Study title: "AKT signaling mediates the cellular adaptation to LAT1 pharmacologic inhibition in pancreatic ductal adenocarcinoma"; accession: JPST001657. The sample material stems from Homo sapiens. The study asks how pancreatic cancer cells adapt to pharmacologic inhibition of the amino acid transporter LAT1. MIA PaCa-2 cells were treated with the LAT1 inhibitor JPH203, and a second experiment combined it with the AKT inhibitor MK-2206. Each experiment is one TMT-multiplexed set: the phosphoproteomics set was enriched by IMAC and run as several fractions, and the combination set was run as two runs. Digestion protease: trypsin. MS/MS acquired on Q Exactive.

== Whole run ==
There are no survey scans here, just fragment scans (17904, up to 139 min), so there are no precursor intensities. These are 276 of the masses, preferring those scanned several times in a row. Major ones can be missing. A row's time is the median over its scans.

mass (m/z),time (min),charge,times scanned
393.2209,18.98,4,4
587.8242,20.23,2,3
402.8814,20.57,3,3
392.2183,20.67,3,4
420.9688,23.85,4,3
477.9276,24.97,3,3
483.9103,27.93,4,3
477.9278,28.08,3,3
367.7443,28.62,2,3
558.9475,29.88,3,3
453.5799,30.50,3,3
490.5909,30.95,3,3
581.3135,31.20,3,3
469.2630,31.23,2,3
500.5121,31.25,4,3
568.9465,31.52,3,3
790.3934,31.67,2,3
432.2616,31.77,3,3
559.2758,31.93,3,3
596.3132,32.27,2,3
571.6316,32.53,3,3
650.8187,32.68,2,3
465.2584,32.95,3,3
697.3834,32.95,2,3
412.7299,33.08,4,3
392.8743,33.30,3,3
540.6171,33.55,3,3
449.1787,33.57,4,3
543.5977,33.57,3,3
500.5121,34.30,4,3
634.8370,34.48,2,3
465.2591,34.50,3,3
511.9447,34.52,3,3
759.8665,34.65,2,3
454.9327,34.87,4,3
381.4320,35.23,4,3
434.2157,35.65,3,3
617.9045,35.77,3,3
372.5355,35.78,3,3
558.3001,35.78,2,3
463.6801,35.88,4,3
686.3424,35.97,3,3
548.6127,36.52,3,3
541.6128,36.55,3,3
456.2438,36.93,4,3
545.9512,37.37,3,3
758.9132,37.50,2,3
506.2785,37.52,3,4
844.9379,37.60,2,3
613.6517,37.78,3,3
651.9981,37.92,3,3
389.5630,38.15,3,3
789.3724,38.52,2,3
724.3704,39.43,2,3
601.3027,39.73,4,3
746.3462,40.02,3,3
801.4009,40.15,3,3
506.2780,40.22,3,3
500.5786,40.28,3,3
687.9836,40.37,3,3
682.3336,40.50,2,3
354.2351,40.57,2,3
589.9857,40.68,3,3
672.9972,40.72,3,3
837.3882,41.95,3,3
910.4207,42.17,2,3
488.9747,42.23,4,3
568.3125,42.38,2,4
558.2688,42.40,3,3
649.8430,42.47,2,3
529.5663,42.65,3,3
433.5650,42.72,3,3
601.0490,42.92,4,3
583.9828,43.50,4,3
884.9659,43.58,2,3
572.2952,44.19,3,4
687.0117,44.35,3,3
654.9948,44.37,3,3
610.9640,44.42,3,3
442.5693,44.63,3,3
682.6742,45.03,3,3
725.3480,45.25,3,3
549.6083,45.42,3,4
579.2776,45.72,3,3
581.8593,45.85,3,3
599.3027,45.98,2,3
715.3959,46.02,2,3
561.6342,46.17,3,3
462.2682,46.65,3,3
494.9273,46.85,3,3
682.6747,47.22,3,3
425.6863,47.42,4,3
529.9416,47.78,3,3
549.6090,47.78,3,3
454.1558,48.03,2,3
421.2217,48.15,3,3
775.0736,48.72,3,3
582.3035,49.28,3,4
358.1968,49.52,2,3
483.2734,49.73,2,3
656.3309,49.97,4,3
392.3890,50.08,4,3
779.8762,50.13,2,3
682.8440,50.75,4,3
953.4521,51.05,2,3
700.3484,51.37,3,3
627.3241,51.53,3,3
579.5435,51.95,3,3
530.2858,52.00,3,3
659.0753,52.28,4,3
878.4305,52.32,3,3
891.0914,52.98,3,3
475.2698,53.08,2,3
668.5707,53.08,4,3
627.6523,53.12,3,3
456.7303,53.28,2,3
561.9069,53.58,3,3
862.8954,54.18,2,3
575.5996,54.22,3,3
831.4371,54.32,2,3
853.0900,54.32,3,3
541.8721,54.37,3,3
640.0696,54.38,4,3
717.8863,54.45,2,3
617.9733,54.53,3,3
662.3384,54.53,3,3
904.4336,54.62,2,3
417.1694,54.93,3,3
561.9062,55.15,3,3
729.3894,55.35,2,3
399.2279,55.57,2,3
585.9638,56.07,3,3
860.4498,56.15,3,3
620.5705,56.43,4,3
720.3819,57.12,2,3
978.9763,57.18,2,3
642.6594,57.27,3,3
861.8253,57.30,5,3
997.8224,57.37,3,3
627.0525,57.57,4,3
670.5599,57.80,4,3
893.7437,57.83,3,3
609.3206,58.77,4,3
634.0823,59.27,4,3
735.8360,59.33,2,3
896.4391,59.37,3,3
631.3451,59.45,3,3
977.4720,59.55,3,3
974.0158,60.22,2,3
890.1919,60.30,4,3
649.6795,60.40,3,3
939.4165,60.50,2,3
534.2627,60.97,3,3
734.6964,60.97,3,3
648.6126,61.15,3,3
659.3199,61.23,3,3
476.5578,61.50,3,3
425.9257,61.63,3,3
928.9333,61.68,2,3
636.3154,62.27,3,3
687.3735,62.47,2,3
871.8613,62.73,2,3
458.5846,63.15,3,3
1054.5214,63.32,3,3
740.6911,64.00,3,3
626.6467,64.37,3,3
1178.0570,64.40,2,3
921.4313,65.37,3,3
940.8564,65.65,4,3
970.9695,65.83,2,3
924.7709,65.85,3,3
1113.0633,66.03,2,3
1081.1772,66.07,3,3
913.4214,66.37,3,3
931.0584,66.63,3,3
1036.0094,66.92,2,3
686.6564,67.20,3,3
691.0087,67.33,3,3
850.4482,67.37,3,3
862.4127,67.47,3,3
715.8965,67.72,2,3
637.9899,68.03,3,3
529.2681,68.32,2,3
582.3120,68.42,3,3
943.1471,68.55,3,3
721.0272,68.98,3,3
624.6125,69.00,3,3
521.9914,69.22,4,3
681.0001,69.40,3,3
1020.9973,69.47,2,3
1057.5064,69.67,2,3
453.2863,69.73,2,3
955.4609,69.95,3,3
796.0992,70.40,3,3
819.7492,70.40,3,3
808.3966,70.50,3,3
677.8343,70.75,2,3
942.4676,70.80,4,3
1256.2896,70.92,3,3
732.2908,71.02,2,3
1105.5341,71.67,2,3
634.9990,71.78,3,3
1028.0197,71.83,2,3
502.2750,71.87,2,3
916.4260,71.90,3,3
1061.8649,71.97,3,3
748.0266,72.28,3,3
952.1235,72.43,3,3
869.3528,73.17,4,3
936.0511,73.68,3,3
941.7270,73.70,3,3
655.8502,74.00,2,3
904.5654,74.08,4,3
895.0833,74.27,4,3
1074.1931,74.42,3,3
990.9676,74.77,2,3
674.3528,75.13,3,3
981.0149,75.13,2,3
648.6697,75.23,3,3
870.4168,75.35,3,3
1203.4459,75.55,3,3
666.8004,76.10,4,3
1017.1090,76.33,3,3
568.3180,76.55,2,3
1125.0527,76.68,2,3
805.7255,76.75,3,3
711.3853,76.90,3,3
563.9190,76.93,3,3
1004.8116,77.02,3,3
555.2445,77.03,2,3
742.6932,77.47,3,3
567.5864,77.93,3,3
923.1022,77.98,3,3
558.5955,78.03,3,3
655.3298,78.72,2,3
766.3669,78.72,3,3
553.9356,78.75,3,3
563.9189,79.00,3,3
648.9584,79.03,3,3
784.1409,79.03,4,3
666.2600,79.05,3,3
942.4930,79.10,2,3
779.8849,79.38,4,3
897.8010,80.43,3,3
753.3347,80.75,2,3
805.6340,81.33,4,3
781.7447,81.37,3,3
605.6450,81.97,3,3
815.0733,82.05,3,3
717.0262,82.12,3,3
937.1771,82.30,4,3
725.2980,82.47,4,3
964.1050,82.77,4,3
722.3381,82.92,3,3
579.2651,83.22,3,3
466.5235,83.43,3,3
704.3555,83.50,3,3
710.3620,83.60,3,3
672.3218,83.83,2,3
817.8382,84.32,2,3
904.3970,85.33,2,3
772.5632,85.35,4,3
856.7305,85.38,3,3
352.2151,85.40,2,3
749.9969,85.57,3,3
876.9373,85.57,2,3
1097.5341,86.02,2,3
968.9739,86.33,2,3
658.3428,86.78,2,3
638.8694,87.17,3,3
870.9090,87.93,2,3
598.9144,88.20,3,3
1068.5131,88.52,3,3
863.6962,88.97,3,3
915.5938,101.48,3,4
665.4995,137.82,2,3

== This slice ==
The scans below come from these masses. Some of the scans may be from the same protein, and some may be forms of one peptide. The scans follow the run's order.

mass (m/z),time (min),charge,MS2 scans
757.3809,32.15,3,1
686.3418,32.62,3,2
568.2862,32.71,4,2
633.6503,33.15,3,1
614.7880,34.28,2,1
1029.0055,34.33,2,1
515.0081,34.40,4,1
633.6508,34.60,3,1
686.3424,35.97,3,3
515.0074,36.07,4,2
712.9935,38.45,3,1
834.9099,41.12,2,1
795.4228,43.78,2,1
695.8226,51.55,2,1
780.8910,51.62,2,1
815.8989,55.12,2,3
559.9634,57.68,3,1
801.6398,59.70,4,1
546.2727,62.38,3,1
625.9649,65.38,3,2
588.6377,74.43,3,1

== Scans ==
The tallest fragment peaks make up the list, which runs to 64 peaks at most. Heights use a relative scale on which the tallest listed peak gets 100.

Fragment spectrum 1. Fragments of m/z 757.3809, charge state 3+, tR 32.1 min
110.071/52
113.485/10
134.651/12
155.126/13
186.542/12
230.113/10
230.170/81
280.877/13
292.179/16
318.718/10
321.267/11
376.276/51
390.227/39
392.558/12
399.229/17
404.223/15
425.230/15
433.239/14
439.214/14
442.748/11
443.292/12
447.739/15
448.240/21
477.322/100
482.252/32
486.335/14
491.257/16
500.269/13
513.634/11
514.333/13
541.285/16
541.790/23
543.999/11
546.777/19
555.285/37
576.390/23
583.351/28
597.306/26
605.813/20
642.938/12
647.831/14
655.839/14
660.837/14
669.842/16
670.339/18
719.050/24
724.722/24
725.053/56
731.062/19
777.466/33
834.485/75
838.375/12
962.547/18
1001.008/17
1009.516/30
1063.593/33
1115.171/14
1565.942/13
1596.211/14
Peak assignments:
- immonium H, 110.071
- internal QT, 230.113
- cleaved tag, 230.170
- b4-H3PO4++, 292.179
- y1, 376.276
- b6-H3PO4++, 404.223
- b2, 443.292
- b7-H3PO4++, 447.739
- y2, 477.322
- a3, 486.335
- b8-H3PO4++, 491.257
- b3, 514.333
- b9-H3PO4++, 555.285
- y3, 576.390
- b4-H3PO4, 583.351
- b10-H3PO4++, 605.813
- b11-H3PO4++, 669.842
- b11-H3PO4++ isotope, 670.339
- prec-H3PO4+++, 724.722
- prec-H3PO4+++ isotope, 725.053
- y6, 777.466
- y7, 834.485
- y8, 962.547
- y9, 1063.593
Putative IDs:
#1 [TMT6plex]-GRAS[Phospho]SHSSQTQGGGSVTK[TMT6plex] - fairly confident
#2 [TMT6plex]-GRASS[Phospho]HSSQTQGGGSVTK[TMT6plex] - doubtful
Source protein: Prelamin-A/C (LMNA, P02545)

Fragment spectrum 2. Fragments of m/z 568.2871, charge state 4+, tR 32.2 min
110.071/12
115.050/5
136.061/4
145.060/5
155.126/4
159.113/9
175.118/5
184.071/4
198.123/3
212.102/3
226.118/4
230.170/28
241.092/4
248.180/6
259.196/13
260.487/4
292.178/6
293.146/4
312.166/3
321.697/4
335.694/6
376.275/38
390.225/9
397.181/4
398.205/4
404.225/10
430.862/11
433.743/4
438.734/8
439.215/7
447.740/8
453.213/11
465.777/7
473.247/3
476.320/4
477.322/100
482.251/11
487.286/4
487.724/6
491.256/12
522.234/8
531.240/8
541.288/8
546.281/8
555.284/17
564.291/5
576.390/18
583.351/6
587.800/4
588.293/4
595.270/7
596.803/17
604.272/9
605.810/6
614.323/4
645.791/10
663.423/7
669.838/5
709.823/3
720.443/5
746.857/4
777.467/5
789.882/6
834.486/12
Same neutral mass as scan 1, in a different charge state and at about the same time. Shared peaks include that scan's y1, y2, y3, y6 and y7.
Peak assignments:
- immonium H, 110.071
- internal GG, 115.050
- internal GS, 145.060
- cleaved tag, 230.170
- a1, 259.196
- b4-H3PO4++, 292.178
- b5-H3PO4++, 335.694
- y1, 376.275
- b6-H3PO4++, 404.225
- b7-H3PO4++, 447.740
- b6++, 453.213
- y2, 477.322
- b7-H2O++, 487.724
- b8-H3PO4++, 491.256
- b8-H2O++, 531.240
- b9-H3PO4++, 555.284
- y3, 576.390
- b4-H3PO4, 583.351
- b9-H2O++, 595.270
- b9++, 604.272
- b10-H3PO4++, 605.810
- b10-H2O++, 645.791
- y4, 663.423
- b11-H3PO4++, 669.838
- b11-H2O++, 709.823
- y5, 720.443
- y6, 777.467
- y7, 834.486
Putative IDs:
#1 [TMT6plex]-GRAS[Phospho]SHSSQTQGGGSVTK[TMT6plex] - fairly confident
#2 [TMT6plex]-GRASS[Phospho]HSSQTQGGGSVTK[TMT6plex] - doubtful
Source protein: Prelamin-A/C (LMNA, P02545)

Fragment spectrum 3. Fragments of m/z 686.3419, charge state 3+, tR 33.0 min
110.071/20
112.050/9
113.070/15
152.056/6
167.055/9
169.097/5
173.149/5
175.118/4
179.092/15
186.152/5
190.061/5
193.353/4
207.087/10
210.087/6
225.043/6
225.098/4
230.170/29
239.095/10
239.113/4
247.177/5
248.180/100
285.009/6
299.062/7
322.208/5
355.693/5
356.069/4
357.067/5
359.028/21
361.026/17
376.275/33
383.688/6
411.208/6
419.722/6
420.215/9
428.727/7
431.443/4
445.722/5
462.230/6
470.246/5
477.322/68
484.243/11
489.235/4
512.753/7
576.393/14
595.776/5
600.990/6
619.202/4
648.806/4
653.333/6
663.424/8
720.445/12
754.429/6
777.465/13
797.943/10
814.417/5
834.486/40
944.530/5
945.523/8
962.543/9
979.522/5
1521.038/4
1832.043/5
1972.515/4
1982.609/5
Peak assignments:
- immonium H, 110.071
- cleaved tag, 230.170
- y1, 376.275
- y2, 477.322
- y3, 576.393
- b12-H3PO4++, 648.806
- y4, 663.424
- y5, 720.445
- y6, 777.465
- y7, 834.486
- y8-H2O, 944.530
- y8-NH3, 945.523
- y8, 962.543
Putative IDs:
#1 [TMT6plex]-ASSHS[Phospho]SQTQGGGSVTK[TMT6plex] - tentative
#2 [TMT6plex]-ASS[Phospho]HSSQTQGGGSVTK[TMT6plex] - doubtful
#3 [TMT6plex]-AS[Phospho]SHSSQTQGGGSVTK[TMT6plex] - doubtful
#4 [TMT6plex]-ASSHSS[Phospho]QTQGGGSVTK[TMT6plex] - doubtful
Source protein: Prelamin-A/C (LMNA, P02545)

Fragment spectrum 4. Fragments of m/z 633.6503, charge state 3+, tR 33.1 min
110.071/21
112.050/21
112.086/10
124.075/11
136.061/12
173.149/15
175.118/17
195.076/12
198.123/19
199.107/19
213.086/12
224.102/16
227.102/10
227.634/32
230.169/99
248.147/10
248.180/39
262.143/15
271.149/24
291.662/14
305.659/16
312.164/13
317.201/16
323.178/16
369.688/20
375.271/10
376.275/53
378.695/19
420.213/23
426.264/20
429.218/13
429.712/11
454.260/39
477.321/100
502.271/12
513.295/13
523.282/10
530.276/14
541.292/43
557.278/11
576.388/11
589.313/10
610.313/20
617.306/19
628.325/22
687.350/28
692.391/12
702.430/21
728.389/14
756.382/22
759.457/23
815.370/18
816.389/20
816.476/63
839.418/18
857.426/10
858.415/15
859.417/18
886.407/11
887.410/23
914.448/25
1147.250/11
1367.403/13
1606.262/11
Relative to scan 2, this peptide measures about 371.19 Da lighter. Recurring here: scan 2's y1, y2 and y3.
Peak assignments:
- immonium H, 110.071
- b2++, 227.634
- cleaved tag, 230.169
- b3-H2O++, 262.143
- b3++, 271.149
- b4-H2O++, 305.659
- b1, 317.201
- b5-H2O++, 369.688
- y1, 376.275
- b5++, 378.695
- b6-H2O++, 420.213
- a2, 426.264
- b6++, 429.218
- b2, 454.260
- y2, 477.321
- a3, 513.295
- b3-H2O, 523.282
- b3, 541.292
- y3, 576.388
- b4-H2O, 610.313
- b4, 628.325
- y5-H3PO4, 702.430
- a5, 728.389
- b5, 756.382
- y6-H3PO4, 759.457
- y7-H3PO4, 816.476
- b6-H2O, 839.418
- b6, 857.426
- y7, 914.448
Putative IDs:
#1 [TMT6plex]-SHSSQTQGGGS[Phospho]VTK[TMT6plex] - confident
Source protein: Prelamin-A/C (LMNA, P02545)

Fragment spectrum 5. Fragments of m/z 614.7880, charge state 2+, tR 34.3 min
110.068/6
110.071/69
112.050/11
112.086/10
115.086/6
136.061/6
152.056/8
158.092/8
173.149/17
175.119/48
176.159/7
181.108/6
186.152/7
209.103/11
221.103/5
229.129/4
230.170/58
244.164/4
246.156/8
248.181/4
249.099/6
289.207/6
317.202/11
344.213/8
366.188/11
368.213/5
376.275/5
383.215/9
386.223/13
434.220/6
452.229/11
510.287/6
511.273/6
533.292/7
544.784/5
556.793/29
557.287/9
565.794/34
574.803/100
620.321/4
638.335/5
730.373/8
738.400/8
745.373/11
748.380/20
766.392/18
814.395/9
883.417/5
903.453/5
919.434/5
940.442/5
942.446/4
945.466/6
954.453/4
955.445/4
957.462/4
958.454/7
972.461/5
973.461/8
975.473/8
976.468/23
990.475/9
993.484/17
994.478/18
Peak assignments:
- immonium H, 110.071
- immonium R-NH3, 112.086
- y1-NH3, 158.092
- y1, 175.119
- y2-NH3, 229.129
- cleaved tag, 230.170
- y2, 246.156
- a1, 289.207
- b1, 317.202
- y3-NH3, 366.188
- y3, 383.215
- b2-H3PO4, 386.223
- y4, 511.273
- b3-H3PO4, 533.292
- prec-H3PO4++, 565.794
- b4-H3PO4, 620.321
- y6, 745.373
- b5-H3PO4, 748.380
- y7-H3PO4, 814.395
Putative IDs:
#1 [TMT6plex]-SS[Phospho]FSQHAR - fairly confident
Source protein: Prelamin-A/C (LMNA, P02545)

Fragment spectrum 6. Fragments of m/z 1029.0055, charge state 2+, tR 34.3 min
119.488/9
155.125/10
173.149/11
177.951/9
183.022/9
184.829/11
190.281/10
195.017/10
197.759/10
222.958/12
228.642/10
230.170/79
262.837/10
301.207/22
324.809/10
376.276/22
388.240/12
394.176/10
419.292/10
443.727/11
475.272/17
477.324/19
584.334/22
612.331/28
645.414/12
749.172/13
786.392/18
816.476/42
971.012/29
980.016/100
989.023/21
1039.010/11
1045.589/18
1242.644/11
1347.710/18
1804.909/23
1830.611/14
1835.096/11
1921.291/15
Relative to scan 4, the neutral mass is about 158.07 Da heavier. Shared peaks include scan 4's y1 and y2. Moved by the same mass: that scan's b1 to 475.272 (b3 here), b2 to 612.331 (b4 here), b4 to 786.392 (b6 here).
Peak assignments:
- cleaved tag, 230.170
- b1, 301.207
- y1, 376.276
- b2, 388.240
- b3, 475.272
- y2, 477.324
- a4, 584.334
- b4, 612.331
- y4-H3PO4, 645.414
- b6, 786.392
- y7-H3PO4, 816.476
- prec-H3PO4++, 980.016
- y9-H3PO4, 1045.589
- y12-H3PO4, 1347.710
Putative IDs:
#1 [TMT6plex]-ASSHSSQTQGGGS[Phospho]VTK[TMT6plex] - fairly confident
Source protein: Prelamin-A/C (LMNA, P02545)

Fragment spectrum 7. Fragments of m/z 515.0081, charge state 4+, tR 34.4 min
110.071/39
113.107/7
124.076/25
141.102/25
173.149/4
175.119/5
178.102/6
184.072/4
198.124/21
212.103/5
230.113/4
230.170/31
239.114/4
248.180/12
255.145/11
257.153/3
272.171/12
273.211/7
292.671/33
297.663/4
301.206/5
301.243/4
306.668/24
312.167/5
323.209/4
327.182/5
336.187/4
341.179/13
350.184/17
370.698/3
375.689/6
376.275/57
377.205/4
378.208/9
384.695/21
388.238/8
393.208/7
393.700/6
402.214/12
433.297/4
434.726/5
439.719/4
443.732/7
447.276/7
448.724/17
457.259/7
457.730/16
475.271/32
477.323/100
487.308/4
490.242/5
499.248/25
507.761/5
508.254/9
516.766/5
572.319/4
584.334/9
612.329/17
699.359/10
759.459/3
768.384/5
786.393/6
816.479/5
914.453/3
The same neutral mass as scan 6, in a different charge state and at about the same time. Shared peaks include scan 6's b1, b2, b3, b4, b6, y1 and y2.
Peak assignments:
- immonium H, 110.071
- internal QT-H2O, 212.103
- internal QT, 230.113
- cleaved tag, 230.170
- a1, 273.211
- b4-H2O++, 297.663
- b1, 301.206
- b4++, 306.668
- y4-H3PO4++, 323.209
- b5-H2O++, 341.179
- b5++, 350.184
- y1, 376.275
- b6-H2O++, 384.695
- b2, 388.238
- b6++, 393.700
- a3, 447.276
- b7-H2O++, 448.724
- b3-H2O, 457.259
- b7++, 457.730
- b3, 475.271
- y2, 477.323
- b8-H2O++, 499.248
- b8++, 508.254
- a4, 584.334
- b4, 612.329
- b5, 699.359
- y6-H3PO4, 759.459
- b6-H2O, 768.384
- b6, 786.393
- y7-H3PO4, 816.479
- b7, 914.453
Putative IDs:
#1 [TMT6plex]-ASSHSSQTQGGGS[Phospho]VTK[TMT6plex] - leaning
#2 [TMT6plex]-ASSHSSQT[Phospho]QGGGSVTK[TMT6plex] - doubtful
Source protein: Prelamin-A/C (LMNA, P02545)

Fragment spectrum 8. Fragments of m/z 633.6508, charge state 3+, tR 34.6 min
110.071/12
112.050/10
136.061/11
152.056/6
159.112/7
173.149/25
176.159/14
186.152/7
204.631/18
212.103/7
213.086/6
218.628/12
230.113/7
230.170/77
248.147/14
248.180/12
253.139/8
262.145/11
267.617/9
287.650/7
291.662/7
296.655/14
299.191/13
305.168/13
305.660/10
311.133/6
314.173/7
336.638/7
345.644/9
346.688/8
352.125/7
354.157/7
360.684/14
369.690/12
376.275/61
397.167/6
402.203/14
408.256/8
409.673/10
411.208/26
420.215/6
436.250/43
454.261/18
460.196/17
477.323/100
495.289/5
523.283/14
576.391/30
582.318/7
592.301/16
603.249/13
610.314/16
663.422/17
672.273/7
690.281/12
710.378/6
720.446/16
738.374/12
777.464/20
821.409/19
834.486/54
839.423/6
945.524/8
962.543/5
The same precursor as scan 4. A modification may sit on another residue here, which would move the fragments between the two sites. Shared peaks include scan 4's y1, y2 and y3.
Peak assignments:
- immonium H, 110.071
- internal QT-H2O, 212.103
- b2-H3PO4++, 218.628
- internal QT, 230.113
- cleaved tag, 230.170
- b3-H3PO4++, 262.145
- b2++, 267.617
- b4-H3PO4++, 305.660
- b3++, 311.133
- b4-H2O++, 345.644
- b5-H3PO4++, 369.690
- y1, 376.275
- b1, 397.167
- b5-H2O++, 409.673
- b6-H3PO4++, 420.215
- b2-H3PO4, 436.250
- b6-H2O++, 460.196
- y2, 477.323
- b3-H3PO4, 523.283
- y3, 576.391
- b3-H2O, 603.249
- b4-H3PO4, 610.314
- y4, 663.422
- b4-H2O, 690.281
- y5, 720.446
- b5-H3PO4, 738.374
- y6, 777.464
- y7, 834.486
- b6-H3PO4, 839.423
- y8-NH3, 945.524
- y8, 962.543
Putative IDs:
#1 [TMT6plex]-S[Phospho]HSSQTQGGGSVTK[TMT6plex] - confident
Source protein: Prelamin-A/C (LMNA, P02545)

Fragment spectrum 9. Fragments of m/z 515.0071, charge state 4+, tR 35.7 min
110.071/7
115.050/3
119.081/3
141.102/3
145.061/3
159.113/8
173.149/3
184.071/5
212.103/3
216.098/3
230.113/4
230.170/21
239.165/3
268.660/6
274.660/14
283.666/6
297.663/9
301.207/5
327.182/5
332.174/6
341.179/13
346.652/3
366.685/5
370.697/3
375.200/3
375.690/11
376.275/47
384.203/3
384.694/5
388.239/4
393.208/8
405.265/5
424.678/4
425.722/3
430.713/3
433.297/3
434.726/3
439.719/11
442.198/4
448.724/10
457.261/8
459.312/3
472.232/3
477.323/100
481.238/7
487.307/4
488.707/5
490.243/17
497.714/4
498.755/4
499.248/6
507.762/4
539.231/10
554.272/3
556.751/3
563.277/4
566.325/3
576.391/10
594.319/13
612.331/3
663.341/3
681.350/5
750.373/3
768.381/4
Same neutral mass as scan 6, at another charge. A modification may sit on another residue here, which would move the fragments between the two sites. The peaks in common include that scan's b1, b2, y1 and y2.
Peak assignments:
- immonium H, 110.071
- internal GG, 115.050
- internal GS, 145.061
- internal QT-H2O, 212.103
- internal SQ, 216.098
- internal QT, 230.113
- cleaved tag, 230.170
- y2++, 239.165
- b4-H3PO4++, 297.663
- b1, 301.207
- b5-H3PO4++, 341.179
- b4++, 346.652
- y1, 376.275
- b6-H3PO4++, 384.694
- b2, 388.239
- b6-H2O++, 424.678
- b7-H3PO4++, 448.724
- b3-H3PO4, 457.261
- y2-H2O, 459.312
- y2, 477.323
- b7-H2O++, 488.707
- b7++, 497.714
- b8-H3PO4++, 499.248
- b8-H2O++, 539.231
- b9-H3PO4++, 563.277
- y3, 576.391
- b4-H3PO4, 594.319
- b5-H3PO4, 681.350
- b6-H3PO4, 768.381
Putative IDs:
#1 [TMT6plex]-ASS[Phospho]HSSQTQGGGSVTK[TMT6plex] - fairly confident
#2 [TMT6plex]-AS[Phospho]SHSSQTQGGGSVTK[TMT6plex] - doubtful
#3 [TMT6plex]-ASSHS[Phospho]SQTQGGGSVTK[TMT6plex] - doubtful
Source protein: Prelamin-A/C (LMNA, P02545)

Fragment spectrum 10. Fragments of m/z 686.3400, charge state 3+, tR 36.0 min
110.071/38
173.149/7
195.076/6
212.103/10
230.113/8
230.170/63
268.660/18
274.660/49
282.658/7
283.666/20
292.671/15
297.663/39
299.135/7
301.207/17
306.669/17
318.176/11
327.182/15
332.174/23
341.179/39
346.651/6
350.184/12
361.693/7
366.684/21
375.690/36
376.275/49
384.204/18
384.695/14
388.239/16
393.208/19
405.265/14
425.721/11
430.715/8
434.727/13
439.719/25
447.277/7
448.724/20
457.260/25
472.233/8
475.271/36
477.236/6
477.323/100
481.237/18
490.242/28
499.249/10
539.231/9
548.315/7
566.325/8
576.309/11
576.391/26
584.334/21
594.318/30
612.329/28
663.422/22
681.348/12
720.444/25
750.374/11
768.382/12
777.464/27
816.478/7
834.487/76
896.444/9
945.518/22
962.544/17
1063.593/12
The same neutral mass as scan 9, in a different charge state and at about the same time. A modification may sit on another residue here, which would move the fragments between the two sites. Recurring here: scan 9's b1, b2, y1, y2 and y3.
Peak assignments:
- immonium H, 110.071
- internal QT-H2O, 212.103
- internal QT, 230.113
- cleaved tag, 230.170
- b4-H2O++, 297.663
- b1, 301.207
- b4++, 306.669
- b5-H3PO4++, 341.179
- y1, 376.275
- b6-H3PO4++, 384.695
- b2, 388.239
- a3, 447.277
- b7-H3PO4++, 448.724
- b3-H2O, 457.260
- b3, 475.271
- y2, 477.323
- b8-H3PO4++, 499.249
- b8-H2O++, 539.231
- y3, 576.391
- a4, 584.334
- b4-H2O, 594.318
- b4, 612.329
- y4, 663.422
- b5-H3PO4, 681.348
- y5, 720.444
- b6-H3PO4, 768.382
- y6, 777.464
- y7-H2O, 816.478
- y7, 834.487
- b7-H3PO4, 896.444
- y8-NH3, 945.518
- y8, 962.544
- y9, 1063.593
Putative IDs:
#1 [TMT6plex]-ASSHS[Phospho]SQTQGGGSVTK[TMT6plex] - tentative
#2 [TMT6plex]-ASSHSS[Phospho]QTQGGGSVTK[TMT6plex] - doubtful
Source protein: Prelamin-A/C (LMNA, P02545)

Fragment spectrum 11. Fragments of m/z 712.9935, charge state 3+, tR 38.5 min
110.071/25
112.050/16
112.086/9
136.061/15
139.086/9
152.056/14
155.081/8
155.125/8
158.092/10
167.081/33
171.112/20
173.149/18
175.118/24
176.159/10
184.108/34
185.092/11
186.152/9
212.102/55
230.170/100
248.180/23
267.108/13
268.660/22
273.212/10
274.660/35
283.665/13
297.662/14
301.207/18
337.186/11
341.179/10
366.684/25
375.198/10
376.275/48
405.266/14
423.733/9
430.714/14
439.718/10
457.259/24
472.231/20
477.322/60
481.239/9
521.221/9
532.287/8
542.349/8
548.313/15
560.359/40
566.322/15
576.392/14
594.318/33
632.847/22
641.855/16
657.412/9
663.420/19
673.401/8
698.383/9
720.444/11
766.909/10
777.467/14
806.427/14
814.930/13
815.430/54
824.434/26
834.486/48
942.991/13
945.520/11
Peak assignments:
- immonium H, 110.071
- cleaved tag, 230.170
- a1, 273.212
- b4-H3PO4++, 297.662
- b1, 301.207
- b5-H3PO4++, 341.179
- y1, 376.275
- b3-H3PO4, 457.259
- y2, 477.322
- y3, 576.392
- b4-H3PO4, 594.318
- y4, 663.420
- y5, 720.444
- y6, 777.467
- y7, 834.486
- y8-NH3, 945.520
Putative IDs:
#1 [TMT6plex]-ASS[Phospho]HSS[Phospho]QTQGGGSVTK[TMT6plex] - tentative
#2 [TMT6plex]-AS[Phospho]SHSS[Phospho]QTQGGGSVTK[TMT6plex] - doubtful
#3 [TMT6plex]-ASS[Phospho]HSSQT[Phospho]QGGGSVTK[TMT6plex] - doubtful
#4 [TMT6plex]-ASS[Phospho]HS[Phospho]SQTQGGGSVTK[TMT6plex] - doubtful
Source protein: Prelamin-A/C (LMNA, P02545)

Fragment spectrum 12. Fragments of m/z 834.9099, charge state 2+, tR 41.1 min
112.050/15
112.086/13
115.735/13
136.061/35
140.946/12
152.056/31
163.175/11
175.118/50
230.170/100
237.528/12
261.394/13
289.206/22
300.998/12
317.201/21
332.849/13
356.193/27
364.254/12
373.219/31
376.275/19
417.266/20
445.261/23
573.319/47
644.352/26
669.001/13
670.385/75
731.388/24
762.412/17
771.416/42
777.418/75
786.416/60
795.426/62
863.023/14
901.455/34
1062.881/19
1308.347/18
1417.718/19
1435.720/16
Peak assignments:
- immonium R-NH3, 112.086
- y1, 175.118
- cleaved tag, 230.170
- a1, 289.206
- b1, 317.201
- y3-NH3, 356.193
- y3, 373.219
- a3, 417.266
- b3, 445.261
- b4, 573.319
- b5, 644.352
- y6, 670.385
- b6, 731.388
- b8-H3PO4, 901.455
Putative IDs:
#1 [TMT6plex]-SGAQASST[Phospho]PLSPTR - leaning
#2 [TMT6plex]-SGAQASS[Phospho]TPLSPTR - doubtful
Source protein: Prelamin-A/C (LMNA, P02545)

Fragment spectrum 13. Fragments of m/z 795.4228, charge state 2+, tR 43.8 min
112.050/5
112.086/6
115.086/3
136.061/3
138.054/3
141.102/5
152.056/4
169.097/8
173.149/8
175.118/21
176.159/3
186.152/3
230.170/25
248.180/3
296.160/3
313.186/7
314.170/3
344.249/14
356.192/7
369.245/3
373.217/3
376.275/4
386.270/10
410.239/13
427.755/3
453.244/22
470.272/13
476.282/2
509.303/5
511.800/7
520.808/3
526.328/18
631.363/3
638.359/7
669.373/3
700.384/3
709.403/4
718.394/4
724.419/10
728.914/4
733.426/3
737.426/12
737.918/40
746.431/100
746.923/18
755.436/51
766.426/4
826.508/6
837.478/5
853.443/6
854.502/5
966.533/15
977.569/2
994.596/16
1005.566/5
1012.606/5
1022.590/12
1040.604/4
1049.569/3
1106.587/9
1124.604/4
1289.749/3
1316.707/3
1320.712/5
Peak assignments:
- immonium R-NH3, 112.086
- internal AP-CO, 141.102
- internal AP, 169.097
- y1, 175.118
- cleaved tag, 230.170
- internal PPT, 296.160
- y3-NH3, 356.192
- y3, 373.217
- b1, 386.270
- b7-H3PO4++, 427.755
- y4-NH3, 453.244
- y4, 470.272
- b8-H3PO4++, 476.282
- b9-H3PO4++, 511.800
- b3-H3PO4, 526.328
- y6, 638.359
- y7, 709.403
- prec-H3PO4++, 746.431
- y8, 766.426
- y9, 853.443
- b7-H3PO4, 854.502
- y10, 966.533
- b9-H3PO4, 1022.590
- y11-H3PO4, 1049.569
- y12-H3PO4, 1106.587
Putative IDs:
#1 [TMT6plex]-RGT[Phospho]LSGAPAPPTR - confident
Source protein: Kinesin-like protein KIFC1 (KIFC1, Q9BW19)

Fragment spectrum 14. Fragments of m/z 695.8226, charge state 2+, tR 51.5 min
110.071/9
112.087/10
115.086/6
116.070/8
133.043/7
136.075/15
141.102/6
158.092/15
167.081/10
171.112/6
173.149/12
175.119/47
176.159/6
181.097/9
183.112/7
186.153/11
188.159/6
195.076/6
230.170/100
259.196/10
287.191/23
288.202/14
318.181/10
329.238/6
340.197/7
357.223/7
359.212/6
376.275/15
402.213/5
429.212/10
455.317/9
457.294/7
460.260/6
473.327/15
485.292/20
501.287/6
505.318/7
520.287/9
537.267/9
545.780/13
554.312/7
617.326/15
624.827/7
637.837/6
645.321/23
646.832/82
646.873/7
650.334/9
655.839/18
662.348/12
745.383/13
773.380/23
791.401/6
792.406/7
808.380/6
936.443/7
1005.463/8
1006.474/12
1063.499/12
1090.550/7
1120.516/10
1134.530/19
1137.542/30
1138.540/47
Peak assignments:
- immonium R-NH3, 112.087
- immonium C(cam), 133.043
- immonium Y, 136.075
- y1-NH3, 158.092
- y1, 175.119
- cleaved tag, 230.170
- a1, 259.196
- b1, 287.191
- y2, 288.202
- y3-H3PO4, 357.223
- a3, 457.294
- b3, 485.292
- y4-H3PO4, 520.287
- a4, 617.326
- b4, 645.321
- prec-H3PO4++, 646.832
- a5, 745.383
- b5, 773.380
- y6-H3PO4, 808.380
- b6, 936.443
- b7-H3PO4, 1005.463
- y8-H3PO4, 1006.474
Putative IDs:
#1 [TMT6plex]-GPTC[Carbamidomethyl]QYS[Phospho]LR - confident
Source protein: Isoform 10 of Disintegrin and metalloproteinase domain-containing protein 15 (ADAM15, Q13444-10)

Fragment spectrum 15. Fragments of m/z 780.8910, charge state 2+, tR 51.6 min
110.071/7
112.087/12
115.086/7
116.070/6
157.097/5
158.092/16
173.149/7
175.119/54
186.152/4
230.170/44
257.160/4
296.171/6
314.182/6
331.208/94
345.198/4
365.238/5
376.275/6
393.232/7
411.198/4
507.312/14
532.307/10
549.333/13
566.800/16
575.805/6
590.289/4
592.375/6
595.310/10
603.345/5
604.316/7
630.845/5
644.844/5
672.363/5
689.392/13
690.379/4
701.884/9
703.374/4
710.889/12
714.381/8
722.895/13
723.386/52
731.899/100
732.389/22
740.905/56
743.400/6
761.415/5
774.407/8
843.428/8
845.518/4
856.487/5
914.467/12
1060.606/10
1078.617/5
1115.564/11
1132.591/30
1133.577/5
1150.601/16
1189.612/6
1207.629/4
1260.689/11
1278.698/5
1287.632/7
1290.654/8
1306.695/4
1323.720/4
Peak assignments:
- immonium R-NH3, 112.087
- internal GV, 157.097
- y1-NH3, 158.092
- y1, 175.119
- cleaved tag, 230.170
- y2-NH3, 257.160
- y3-NH3, 314.182
- y3, 331.208
- a1, 365.238
- b1, 393.232
- b2-NH3, 532.307
- b2, 549.333
- b9-H3PO4++, 566.800
- y6, 590.289
- a3, 592.375
- b10-H3PO4++, 595.310
- b3-NH3, 603.345
- b11-H3PO4++, 644.844
- b4-H3PO4, 689.392
- y7, 703.374
- prec-H3PO4++, 731.899
- y8, 774.407
- y9-H3PO4, 843.428
- y10-H3PO4, 914.467
- b9-H3PO4, 1132.591
- b10-H3PO4, 1189.612
Putative IDs:
#1 [TMT6plex]-YRAS[Phospho]ALGSDGVR - confident
Source protein: a variant or close relative of Unconventional myosin-Ic (MYO1C, O00159)

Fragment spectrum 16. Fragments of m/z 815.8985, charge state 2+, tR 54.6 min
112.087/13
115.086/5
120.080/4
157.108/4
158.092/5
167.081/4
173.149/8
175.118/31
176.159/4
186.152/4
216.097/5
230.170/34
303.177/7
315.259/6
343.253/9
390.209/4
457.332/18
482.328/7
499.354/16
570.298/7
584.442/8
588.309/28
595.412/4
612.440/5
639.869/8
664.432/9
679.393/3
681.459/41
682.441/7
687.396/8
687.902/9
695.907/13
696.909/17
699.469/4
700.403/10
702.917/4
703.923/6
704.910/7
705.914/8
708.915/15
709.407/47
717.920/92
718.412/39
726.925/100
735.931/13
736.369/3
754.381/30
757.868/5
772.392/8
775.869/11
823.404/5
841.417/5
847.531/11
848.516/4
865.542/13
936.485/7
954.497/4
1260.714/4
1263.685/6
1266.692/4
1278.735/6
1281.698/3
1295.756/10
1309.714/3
Peak assignments:
- immonium R-NH3, 112.087
- y1-H2O, 157.108
- y1-NH3, 158.092
- y1, 175.118
- cleaved tag, 230.170
- y2, 303.177
- a1, 315.259
- b1, 343.253
- y3, 390.209
- b2-NH3, 482.328
- b2, 499.354
- y5-H2O, 570.298
- a3, 584.442
- y5, 588.309
- b3-NH3, 595.412
- b3, 612.440
- b4-H3PO4, 681.459
- y7-H3PO4, 754.381
Putative IDs:
#1 [TMT6plex]-LRLS[Phospho]PS[Phospho]PTSQR - tentative
#2 [TMT6plex]-LRLS[Phospho]PSPT[Phospho]SQR - doubtful
#3 [TMT6plex]-LRLSPS[Phospho]PT[Phospho]SQR - doubtful
Source protein: Prelamin-A/C (LMNA, P02545)

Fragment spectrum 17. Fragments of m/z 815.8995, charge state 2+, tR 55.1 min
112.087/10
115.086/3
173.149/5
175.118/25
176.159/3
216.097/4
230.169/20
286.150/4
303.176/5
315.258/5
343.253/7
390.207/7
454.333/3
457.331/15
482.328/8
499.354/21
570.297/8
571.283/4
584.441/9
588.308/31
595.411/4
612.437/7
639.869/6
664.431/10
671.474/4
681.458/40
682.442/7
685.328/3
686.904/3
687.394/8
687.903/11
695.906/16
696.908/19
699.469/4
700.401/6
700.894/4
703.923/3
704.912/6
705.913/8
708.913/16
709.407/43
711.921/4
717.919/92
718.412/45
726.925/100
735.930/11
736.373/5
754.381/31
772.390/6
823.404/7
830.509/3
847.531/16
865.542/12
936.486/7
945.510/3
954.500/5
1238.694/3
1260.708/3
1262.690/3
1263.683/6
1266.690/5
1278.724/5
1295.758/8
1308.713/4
Peak assignments:
- immonium R-NH3, 112.087
- y1, 175.118
- cleaved tag, 230.169
- y2-NH3, 286.150
- y2, 303.176
- a1, 315.258
- b1, 343.253
- y3, 390.207
- b2-NH3, 482.328
- b2, 499.354
- y5-H2O, 570.297
- y5-NH3, 571.283
- a3, 584.441
- y5, 588.308
- b3-NH3, 595.411
- b3, 612.437
- b4-H3PO4, 681.458
- y7-H3PO4, 754.381
- b6-H3PO4, 945.510
Putative IDs:
#1 [TMT6plex]-LRLS[Phospho]PS[Phospho]PTSQR - fairly confident
Source protein: Prelamin-A/C (LMNA, P02545)

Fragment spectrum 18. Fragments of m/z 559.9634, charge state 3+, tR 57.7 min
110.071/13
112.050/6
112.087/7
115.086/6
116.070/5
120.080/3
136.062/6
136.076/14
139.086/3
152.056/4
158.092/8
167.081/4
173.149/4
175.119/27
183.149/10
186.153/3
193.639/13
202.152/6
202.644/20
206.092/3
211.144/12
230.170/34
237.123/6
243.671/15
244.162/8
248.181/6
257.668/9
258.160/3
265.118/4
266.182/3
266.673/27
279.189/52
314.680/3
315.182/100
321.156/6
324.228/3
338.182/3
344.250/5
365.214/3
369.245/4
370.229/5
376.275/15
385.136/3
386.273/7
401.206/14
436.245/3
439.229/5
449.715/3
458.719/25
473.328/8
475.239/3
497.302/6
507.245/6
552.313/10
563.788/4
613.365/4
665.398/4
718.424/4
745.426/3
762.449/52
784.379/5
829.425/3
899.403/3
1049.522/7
Peak assignments:
- immonium R-NH3, 112.087
- immonium Y, 136.076
- y1-NH3, 158.092
- y1, 175.119
- internal PL-CO, 183.149
- b1++, 193.639
- internal PL, 211.144
- cleaved tag, 230.170
- internal TY-CO, 237.123
- b2++, 257.668
- internal TY, 265.118
- b3++, 315.182
- y2-NH3, 321.156
- internal PLL, 324.228
- y2, 338.182
- internal GDDP, 385.136
- b1, 386.273
- b5++, 401.206
- y3, 439.229
- b6-H2O++, 449.715
- b6++, 458.719
- b2-NH3, 497.302
- b7++, 507.245
- y4, 552.313
- b8++, 563.788
- y5, 665.398
- y6-NH3, 745.426
- y6, 762.449
- b5-NH3, 784.379
- b6-NH3, 899.403
- y9, 1049.522
Putative IDs:
#1 [TMT6plex]-RQN[Deamidated]GDDPLLTYR - confident
Source protein: Prelamin-A/C (LMNA, P02545)

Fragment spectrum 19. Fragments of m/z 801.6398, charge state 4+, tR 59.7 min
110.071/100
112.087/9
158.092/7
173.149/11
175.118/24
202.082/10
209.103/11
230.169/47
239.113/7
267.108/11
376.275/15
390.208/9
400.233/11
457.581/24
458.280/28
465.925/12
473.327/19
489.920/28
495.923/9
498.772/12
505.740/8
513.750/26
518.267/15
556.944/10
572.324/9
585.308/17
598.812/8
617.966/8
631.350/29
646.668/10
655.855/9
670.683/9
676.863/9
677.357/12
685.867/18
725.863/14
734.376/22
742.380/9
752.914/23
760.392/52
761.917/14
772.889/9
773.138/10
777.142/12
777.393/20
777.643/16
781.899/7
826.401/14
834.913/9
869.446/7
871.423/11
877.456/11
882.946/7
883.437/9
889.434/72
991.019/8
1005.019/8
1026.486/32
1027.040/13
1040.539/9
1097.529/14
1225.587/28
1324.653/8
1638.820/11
Peak assignments:
- immonium H, 110.071
- immonium R-NH3, 112.087
- y1-NH3, 158.092
- y1, 175.118
- internal SN, 202.082
- internal AH, 209.103
- cleaved tag, 230.169
- internal HE-CO, 239.113
- internal HE, 267.108
- y3, 390.208
- b5++, 400.233
- b2, 458.280
- b7-H3PO4++, 498.772
- y8++, 513.750
- y4, 518.267
- b3, 572.324
- b9-H3PO4++, 598.812
- y5, 631.350
- b10-H3PO4++, 676.863
- b11-H3PO4++, 734.376
- y6-H2O, 742.380
- y6, 760.392
- prec-H3PO4++++, 777.142
- prec-H3PO4++++ isotope, 777.393
- prec-H3PO4++++ 2nd isotope, 777.643
- b13-H3PO4++, 834.913
- y7-H2O, 871.423
- y7, 889.434
- b17-H3PO4++, 1005.019
- y8, 1026.486
- b18-H3PO4++, 1040.539
- y9, 1097.529
- y11, 1225.587
- y12, 1324.653
- y15, 1638.820
Putative IDs:
#1 [TMT6plex]-LDNARQS[Phospho]AERN[Deamidated]SNLVGAAHEELQQSR - leaning
#2 [TMT6plex]-LDNARQS[Phospho]AERNSN[Deamidated]LVGAAHEELQQSR - doubtful
Source protein: Prelamin-A/C (LMNA, P02545)

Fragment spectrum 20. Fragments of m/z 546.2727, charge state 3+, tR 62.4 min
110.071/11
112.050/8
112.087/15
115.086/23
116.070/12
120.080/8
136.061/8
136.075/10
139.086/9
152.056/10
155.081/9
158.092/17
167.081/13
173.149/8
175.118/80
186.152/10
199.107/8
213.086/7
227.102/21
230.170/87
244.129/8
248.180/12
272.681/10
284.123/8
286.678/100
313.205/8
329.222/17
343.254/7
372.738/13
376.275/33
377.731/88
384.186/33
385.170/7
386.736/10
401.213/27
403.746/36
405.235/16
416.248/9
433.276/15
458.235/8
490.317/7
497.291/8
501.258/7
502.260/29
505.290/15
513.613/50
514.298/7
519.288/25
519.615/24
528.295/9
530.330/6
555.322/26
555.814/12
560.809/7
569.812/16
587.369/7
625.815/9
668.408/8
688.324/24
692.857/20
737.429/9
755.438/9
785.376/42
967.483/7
Peak assignments:
- immonium R-NH3, 112.087
- internal PG, 155.081
- y1-NH3, 158.092
- y1, 175.118
- internal TP, 199.107
- internal PE, 227.102
- cleaved tag, 230.170
- internal PGE, 284.123
- b2++, 286.678
- b4-H3PO4++, 377.731
- y3-NH3, 384.186
- internal PGET, 385.170
- y3, 401.213
- b1, 416.248
- y4, 502.260
- prec-H3PO4+++, 513.613
- b7-H3PO4++, 519.288
- b2-NH3, 555.322
- b8-H3PO4++, 569.812
- b3-NH3, 668.408
- y6, 688.324
- y7, 785.376
- y9-H3PO4, 967.483
Putative IDs:
#1 [TMT6plex]-WRLS[Phospho]PGETPER - confident
Source protein: Phostensin (PPP1R18, Q6NYC8)

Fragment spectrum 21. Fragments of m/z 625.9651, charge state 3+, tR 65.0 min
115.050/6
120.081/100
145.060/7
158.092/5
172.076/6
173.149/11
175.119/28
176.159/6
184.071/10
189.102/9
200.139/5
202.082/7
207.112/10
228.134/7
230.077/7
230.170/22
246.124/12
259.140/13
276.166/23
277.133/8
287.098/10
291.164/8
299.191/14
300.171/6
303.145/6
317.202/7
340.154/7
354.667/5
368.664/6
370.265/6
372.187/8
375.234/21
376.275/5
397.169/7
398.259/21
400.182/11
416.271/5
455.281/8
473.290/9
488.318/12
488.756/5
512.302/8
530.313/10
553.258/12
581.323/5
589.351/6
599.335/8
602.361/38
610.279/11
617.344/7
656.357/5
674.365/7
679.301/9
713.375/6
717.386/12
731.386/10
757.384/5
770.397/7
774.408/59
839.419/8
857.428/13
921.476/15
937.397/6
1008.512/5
Peak assignments:
- internal GG, 115.050
- immonium F, 120.081
- internal GS, 145.060
- y1-NH3, 158.092
- y1, 175.119
- internal GGS-H2O, 184.071
- internal NL-CO, 200.139
- internal GGS, 202.082
- internal NL, 228.134
- internal DN, 230.077
- cleaved tag, 230.170
- y2-NH3, 259.140
- y2, 276.166
- internal GDN, 287.098
- y3, 375.234
- b1, 397.169
- b2-H3PO4, 398.259
- internal GDNL, 400.182
- b3-H3PO4, 455.281
- y4, 488.318
- b4-H3PO4, 512.302
- b3, 553.258
- b5-H3PO4, 599.335
- y5, 602.361
- b4, 610.279
- b6-H3PO4, 656.357
- b5-H2O, 679.301
- b7-H3PO4, 713.375
- y6, 717.386
- y7-NH3, 757.384
- b8-H3PO4, 770.397
- y7, 774.408
- b9-H3PO4, 857.428
- y8, 921.476
- b9-H2O, 937.397
- y9, 1008.512
Putative IDs:
#1 [TMT6plex]-S[Phospho]VGGSGGGSFGDNLVTR - fairly confident
Source protein: Prelamin-A/C (LMNA, P02545)

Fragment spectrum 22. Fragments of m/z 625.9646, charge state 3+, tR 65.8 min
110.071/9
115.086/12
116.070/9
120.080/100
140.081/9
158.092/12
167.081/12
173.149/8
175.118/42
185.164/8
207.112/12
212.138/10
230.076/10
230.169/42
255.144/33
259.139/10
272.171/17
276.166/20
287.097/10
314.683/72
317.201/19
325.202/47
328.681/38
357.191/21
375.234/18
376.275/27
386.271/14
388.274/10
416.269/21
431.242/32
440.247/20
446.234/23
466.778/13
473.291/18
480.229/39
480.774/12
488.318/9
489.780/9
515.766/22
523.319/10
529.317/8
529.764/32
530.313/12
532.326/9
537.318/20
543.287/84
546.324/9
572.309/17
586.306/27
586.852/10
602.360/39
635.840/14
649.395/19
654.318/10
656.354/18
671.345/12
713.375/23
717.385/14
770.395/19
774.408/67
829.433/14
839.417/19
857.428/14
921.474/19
Same precursor as scan 21. A modification may sit on another residue here, which would move the fragments between the two sites. Shared peaks include scan 21's y1, y2, y3, y4, y5, y6, y7 and y8.
Peak assignments:
- immonium F, 120.080
- y1-NH3, 158.092
- y1, 175.118
- cleaved tag, 230.169
- y2-NH3, 259.139
- y2, 276.166
- internal GDN, 287.097
- b1, 317.201
- y3, 375.234
- a2, 388.274
- b2, 416.269
- b3, 473.291
- y4, 488.318
- b4, 530.313
- y5, 602.360
- b6-H3PO4, 656.354
- b7-H3PO4, 713.375
- y6, 717.385
- b8-H3PO4, 770.395
- y7, 774.408
- b9-H3PO4, 857.428
- y8, 921.474
Putative IDs:
#1 [TMT6plex]-SVGGS[Phospho]GGGSFGDNLVTR - confident
Source protein: Prelamin-A/C (LMNA, P02545)

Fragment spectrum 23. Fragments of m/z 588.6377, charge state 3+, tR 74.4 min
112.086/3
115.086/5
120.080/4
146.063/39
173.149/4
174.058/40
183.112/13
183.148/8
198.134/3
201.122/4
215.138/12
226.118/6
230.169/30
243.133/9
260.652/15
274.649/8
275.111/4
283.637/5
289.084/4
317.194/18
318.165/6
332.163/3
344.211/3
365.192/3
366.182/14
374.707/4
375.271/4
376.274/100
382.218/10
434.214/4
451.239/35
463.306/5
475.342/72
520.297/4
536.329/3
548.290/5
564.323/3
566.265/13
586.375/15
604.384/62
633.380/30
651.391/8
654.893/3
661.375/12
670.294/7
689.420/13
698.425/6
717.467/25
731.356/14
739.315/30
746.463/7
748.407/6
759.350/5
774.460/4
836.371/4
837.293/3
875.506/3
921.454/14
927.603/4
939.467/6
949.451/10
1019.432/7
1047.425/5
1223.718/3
Peak assignments:
- immonium R-NH3, 112.086
- a1, 146.063
- b1, 174.058
- internal LE-CO, 215.138
- internal PQ, 226.118
- cleaved tag, 230.169
- internal LE, 243.133
- b2, 289.084
- y1, 376.274
- internal PQR, 382.218
- y2, 475.342
- y3-H2O, 586.375
- y3, 604.384
- b5, 670.294
- y10-H3PO4++, 689.420
- y4, 717.467
- b6-H3PO4, 739.315
- internal PQRS[Phospho]PL, 759.350
- b7-H3PO4, 836.371
- b6, 837.293
- y6, 927.603
- b8-H3PO4, 949.451
- a8, 1019.432
- b8, 1047.425
Putative IDs:
#1 [Acetyl]-MDPQRS[Phospho]PLLEVK[TMT6plex] - confident
Source protein: Kinesin-like protein KIFC1 (KIFC1, Q9BW19)

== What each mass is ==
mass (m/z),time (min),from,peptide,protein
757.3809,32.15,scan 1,[TMT6plex]-GRAS[Phospho]SHSSQTQGGGSVTK[TMT6plex] (site uncertain),LMNA
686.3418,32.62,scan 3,[TMT6plex]-ASSHS[Phospho]SQTQGGGSVTK[TMT6plex] (site uncertain),LMNA
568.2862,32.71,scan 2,[TMT6plex]-GRAS[Phospho]SHSSQTQGGGSVTK[TMT6plex] (site uncertain),LMNA
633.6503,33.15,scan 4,[TMT6plex]-SHSSQTQGGGS[Phospho]VTK[TMT6plex],LMNA
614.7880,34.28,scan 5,[TMT6plex]-SS[Phospho]FSQHAR,LMNA
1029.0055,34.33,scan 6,[TMT6plex]-ASSHSSQTQGGGS[Phospho]VTK[TMT6plex],LMNA
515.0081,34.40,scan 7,[TMT6plex]-ASSHSSQTQGGGS[Phospho]VTK[TMT6plex] (site uncertain),LMNA
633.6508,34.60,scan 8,[TMT6plex]-S[Phospho]HSSQTQGGGSVTK[TMT6plex],LMNA
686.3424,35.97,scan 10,[TMT6plex]-ASSHS[Phospho]SQTQGGGSVTK[TMT6plex] (site uncertain),LMNA
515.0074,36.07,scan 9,[TMT6plex]-ASS[Phospho]HSSQTQGGGSVTK[TMT6plex] (site uncertain),LMNA
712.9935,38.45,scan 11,[TMT6plex]-ASS[Phospho]HSS[Phospho]QTQGGGSVTK[TMT6plex] (site uncertain),LMNA
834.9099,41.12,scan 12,[TMT6plex]-SGAQASST[Phospho]PLSPTR (site uncertain),LMNA
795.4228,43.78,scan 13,[TMT6plex]-RGT[Phospho]LSGAPAPPTR,KIFC1
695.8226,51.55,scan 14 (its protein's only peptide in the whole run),[TMT6plex]-GPTC[Carbamidomethyl]QYS[Phospho]LR,ADAM15 (rests on one peptide)
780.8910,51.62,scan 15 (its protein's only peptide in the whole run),[TMT6plex]-YRAS[Phospho]ALGSDGVR,a variant or close relative of MYO1C (rests on one peptide)
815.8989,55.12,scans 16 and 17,[TMT6plex]-LRLS[Phospho]PS[Phospho]PTSQR,LMNA
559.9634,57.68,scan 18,[TMT6plex]-RQN[Deamidated]GDDPLLTYR,LMNA
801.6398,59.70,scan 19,[TMT6plex]-LDNARQS[Phospho]AERN[Deamidated]SNLVGAAHEELQQSR (uncertain),LMNA
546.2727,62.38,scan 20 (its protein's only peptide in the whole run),[TMT6plex]-WRLS[Phospho]PGETPER,PPP1R18 (rests on one peptide)
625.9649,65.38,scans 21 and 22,[TMT6plex]-SVGGS[Phospho]GGGSFGDNLVTR,LMNA
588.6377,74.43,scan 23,[Acetyl]-MDPQRS[Phospho]PLLEVK[TMT6plex],KIFC1

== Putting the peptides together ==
- Scans 1, 2, 3, 4, 5, 6, 7, 8, 9, 10, 11, 12, 16, 17, 18, 19, 21 and 22: 9 peptides of Prelamin-A/C (LMNA, P02545). These scans cover residues 12-25, 271-296, 387-397, 400-417, 428-435, 471-482 and 628-644 of its 664 residues.
- Scans 13 and 23: 2 peptides of Kinesin-like protein KIFC1 (KIFC1, Q9BW19). These scans cover residues 1-12 and 357-369 of its 673 residues.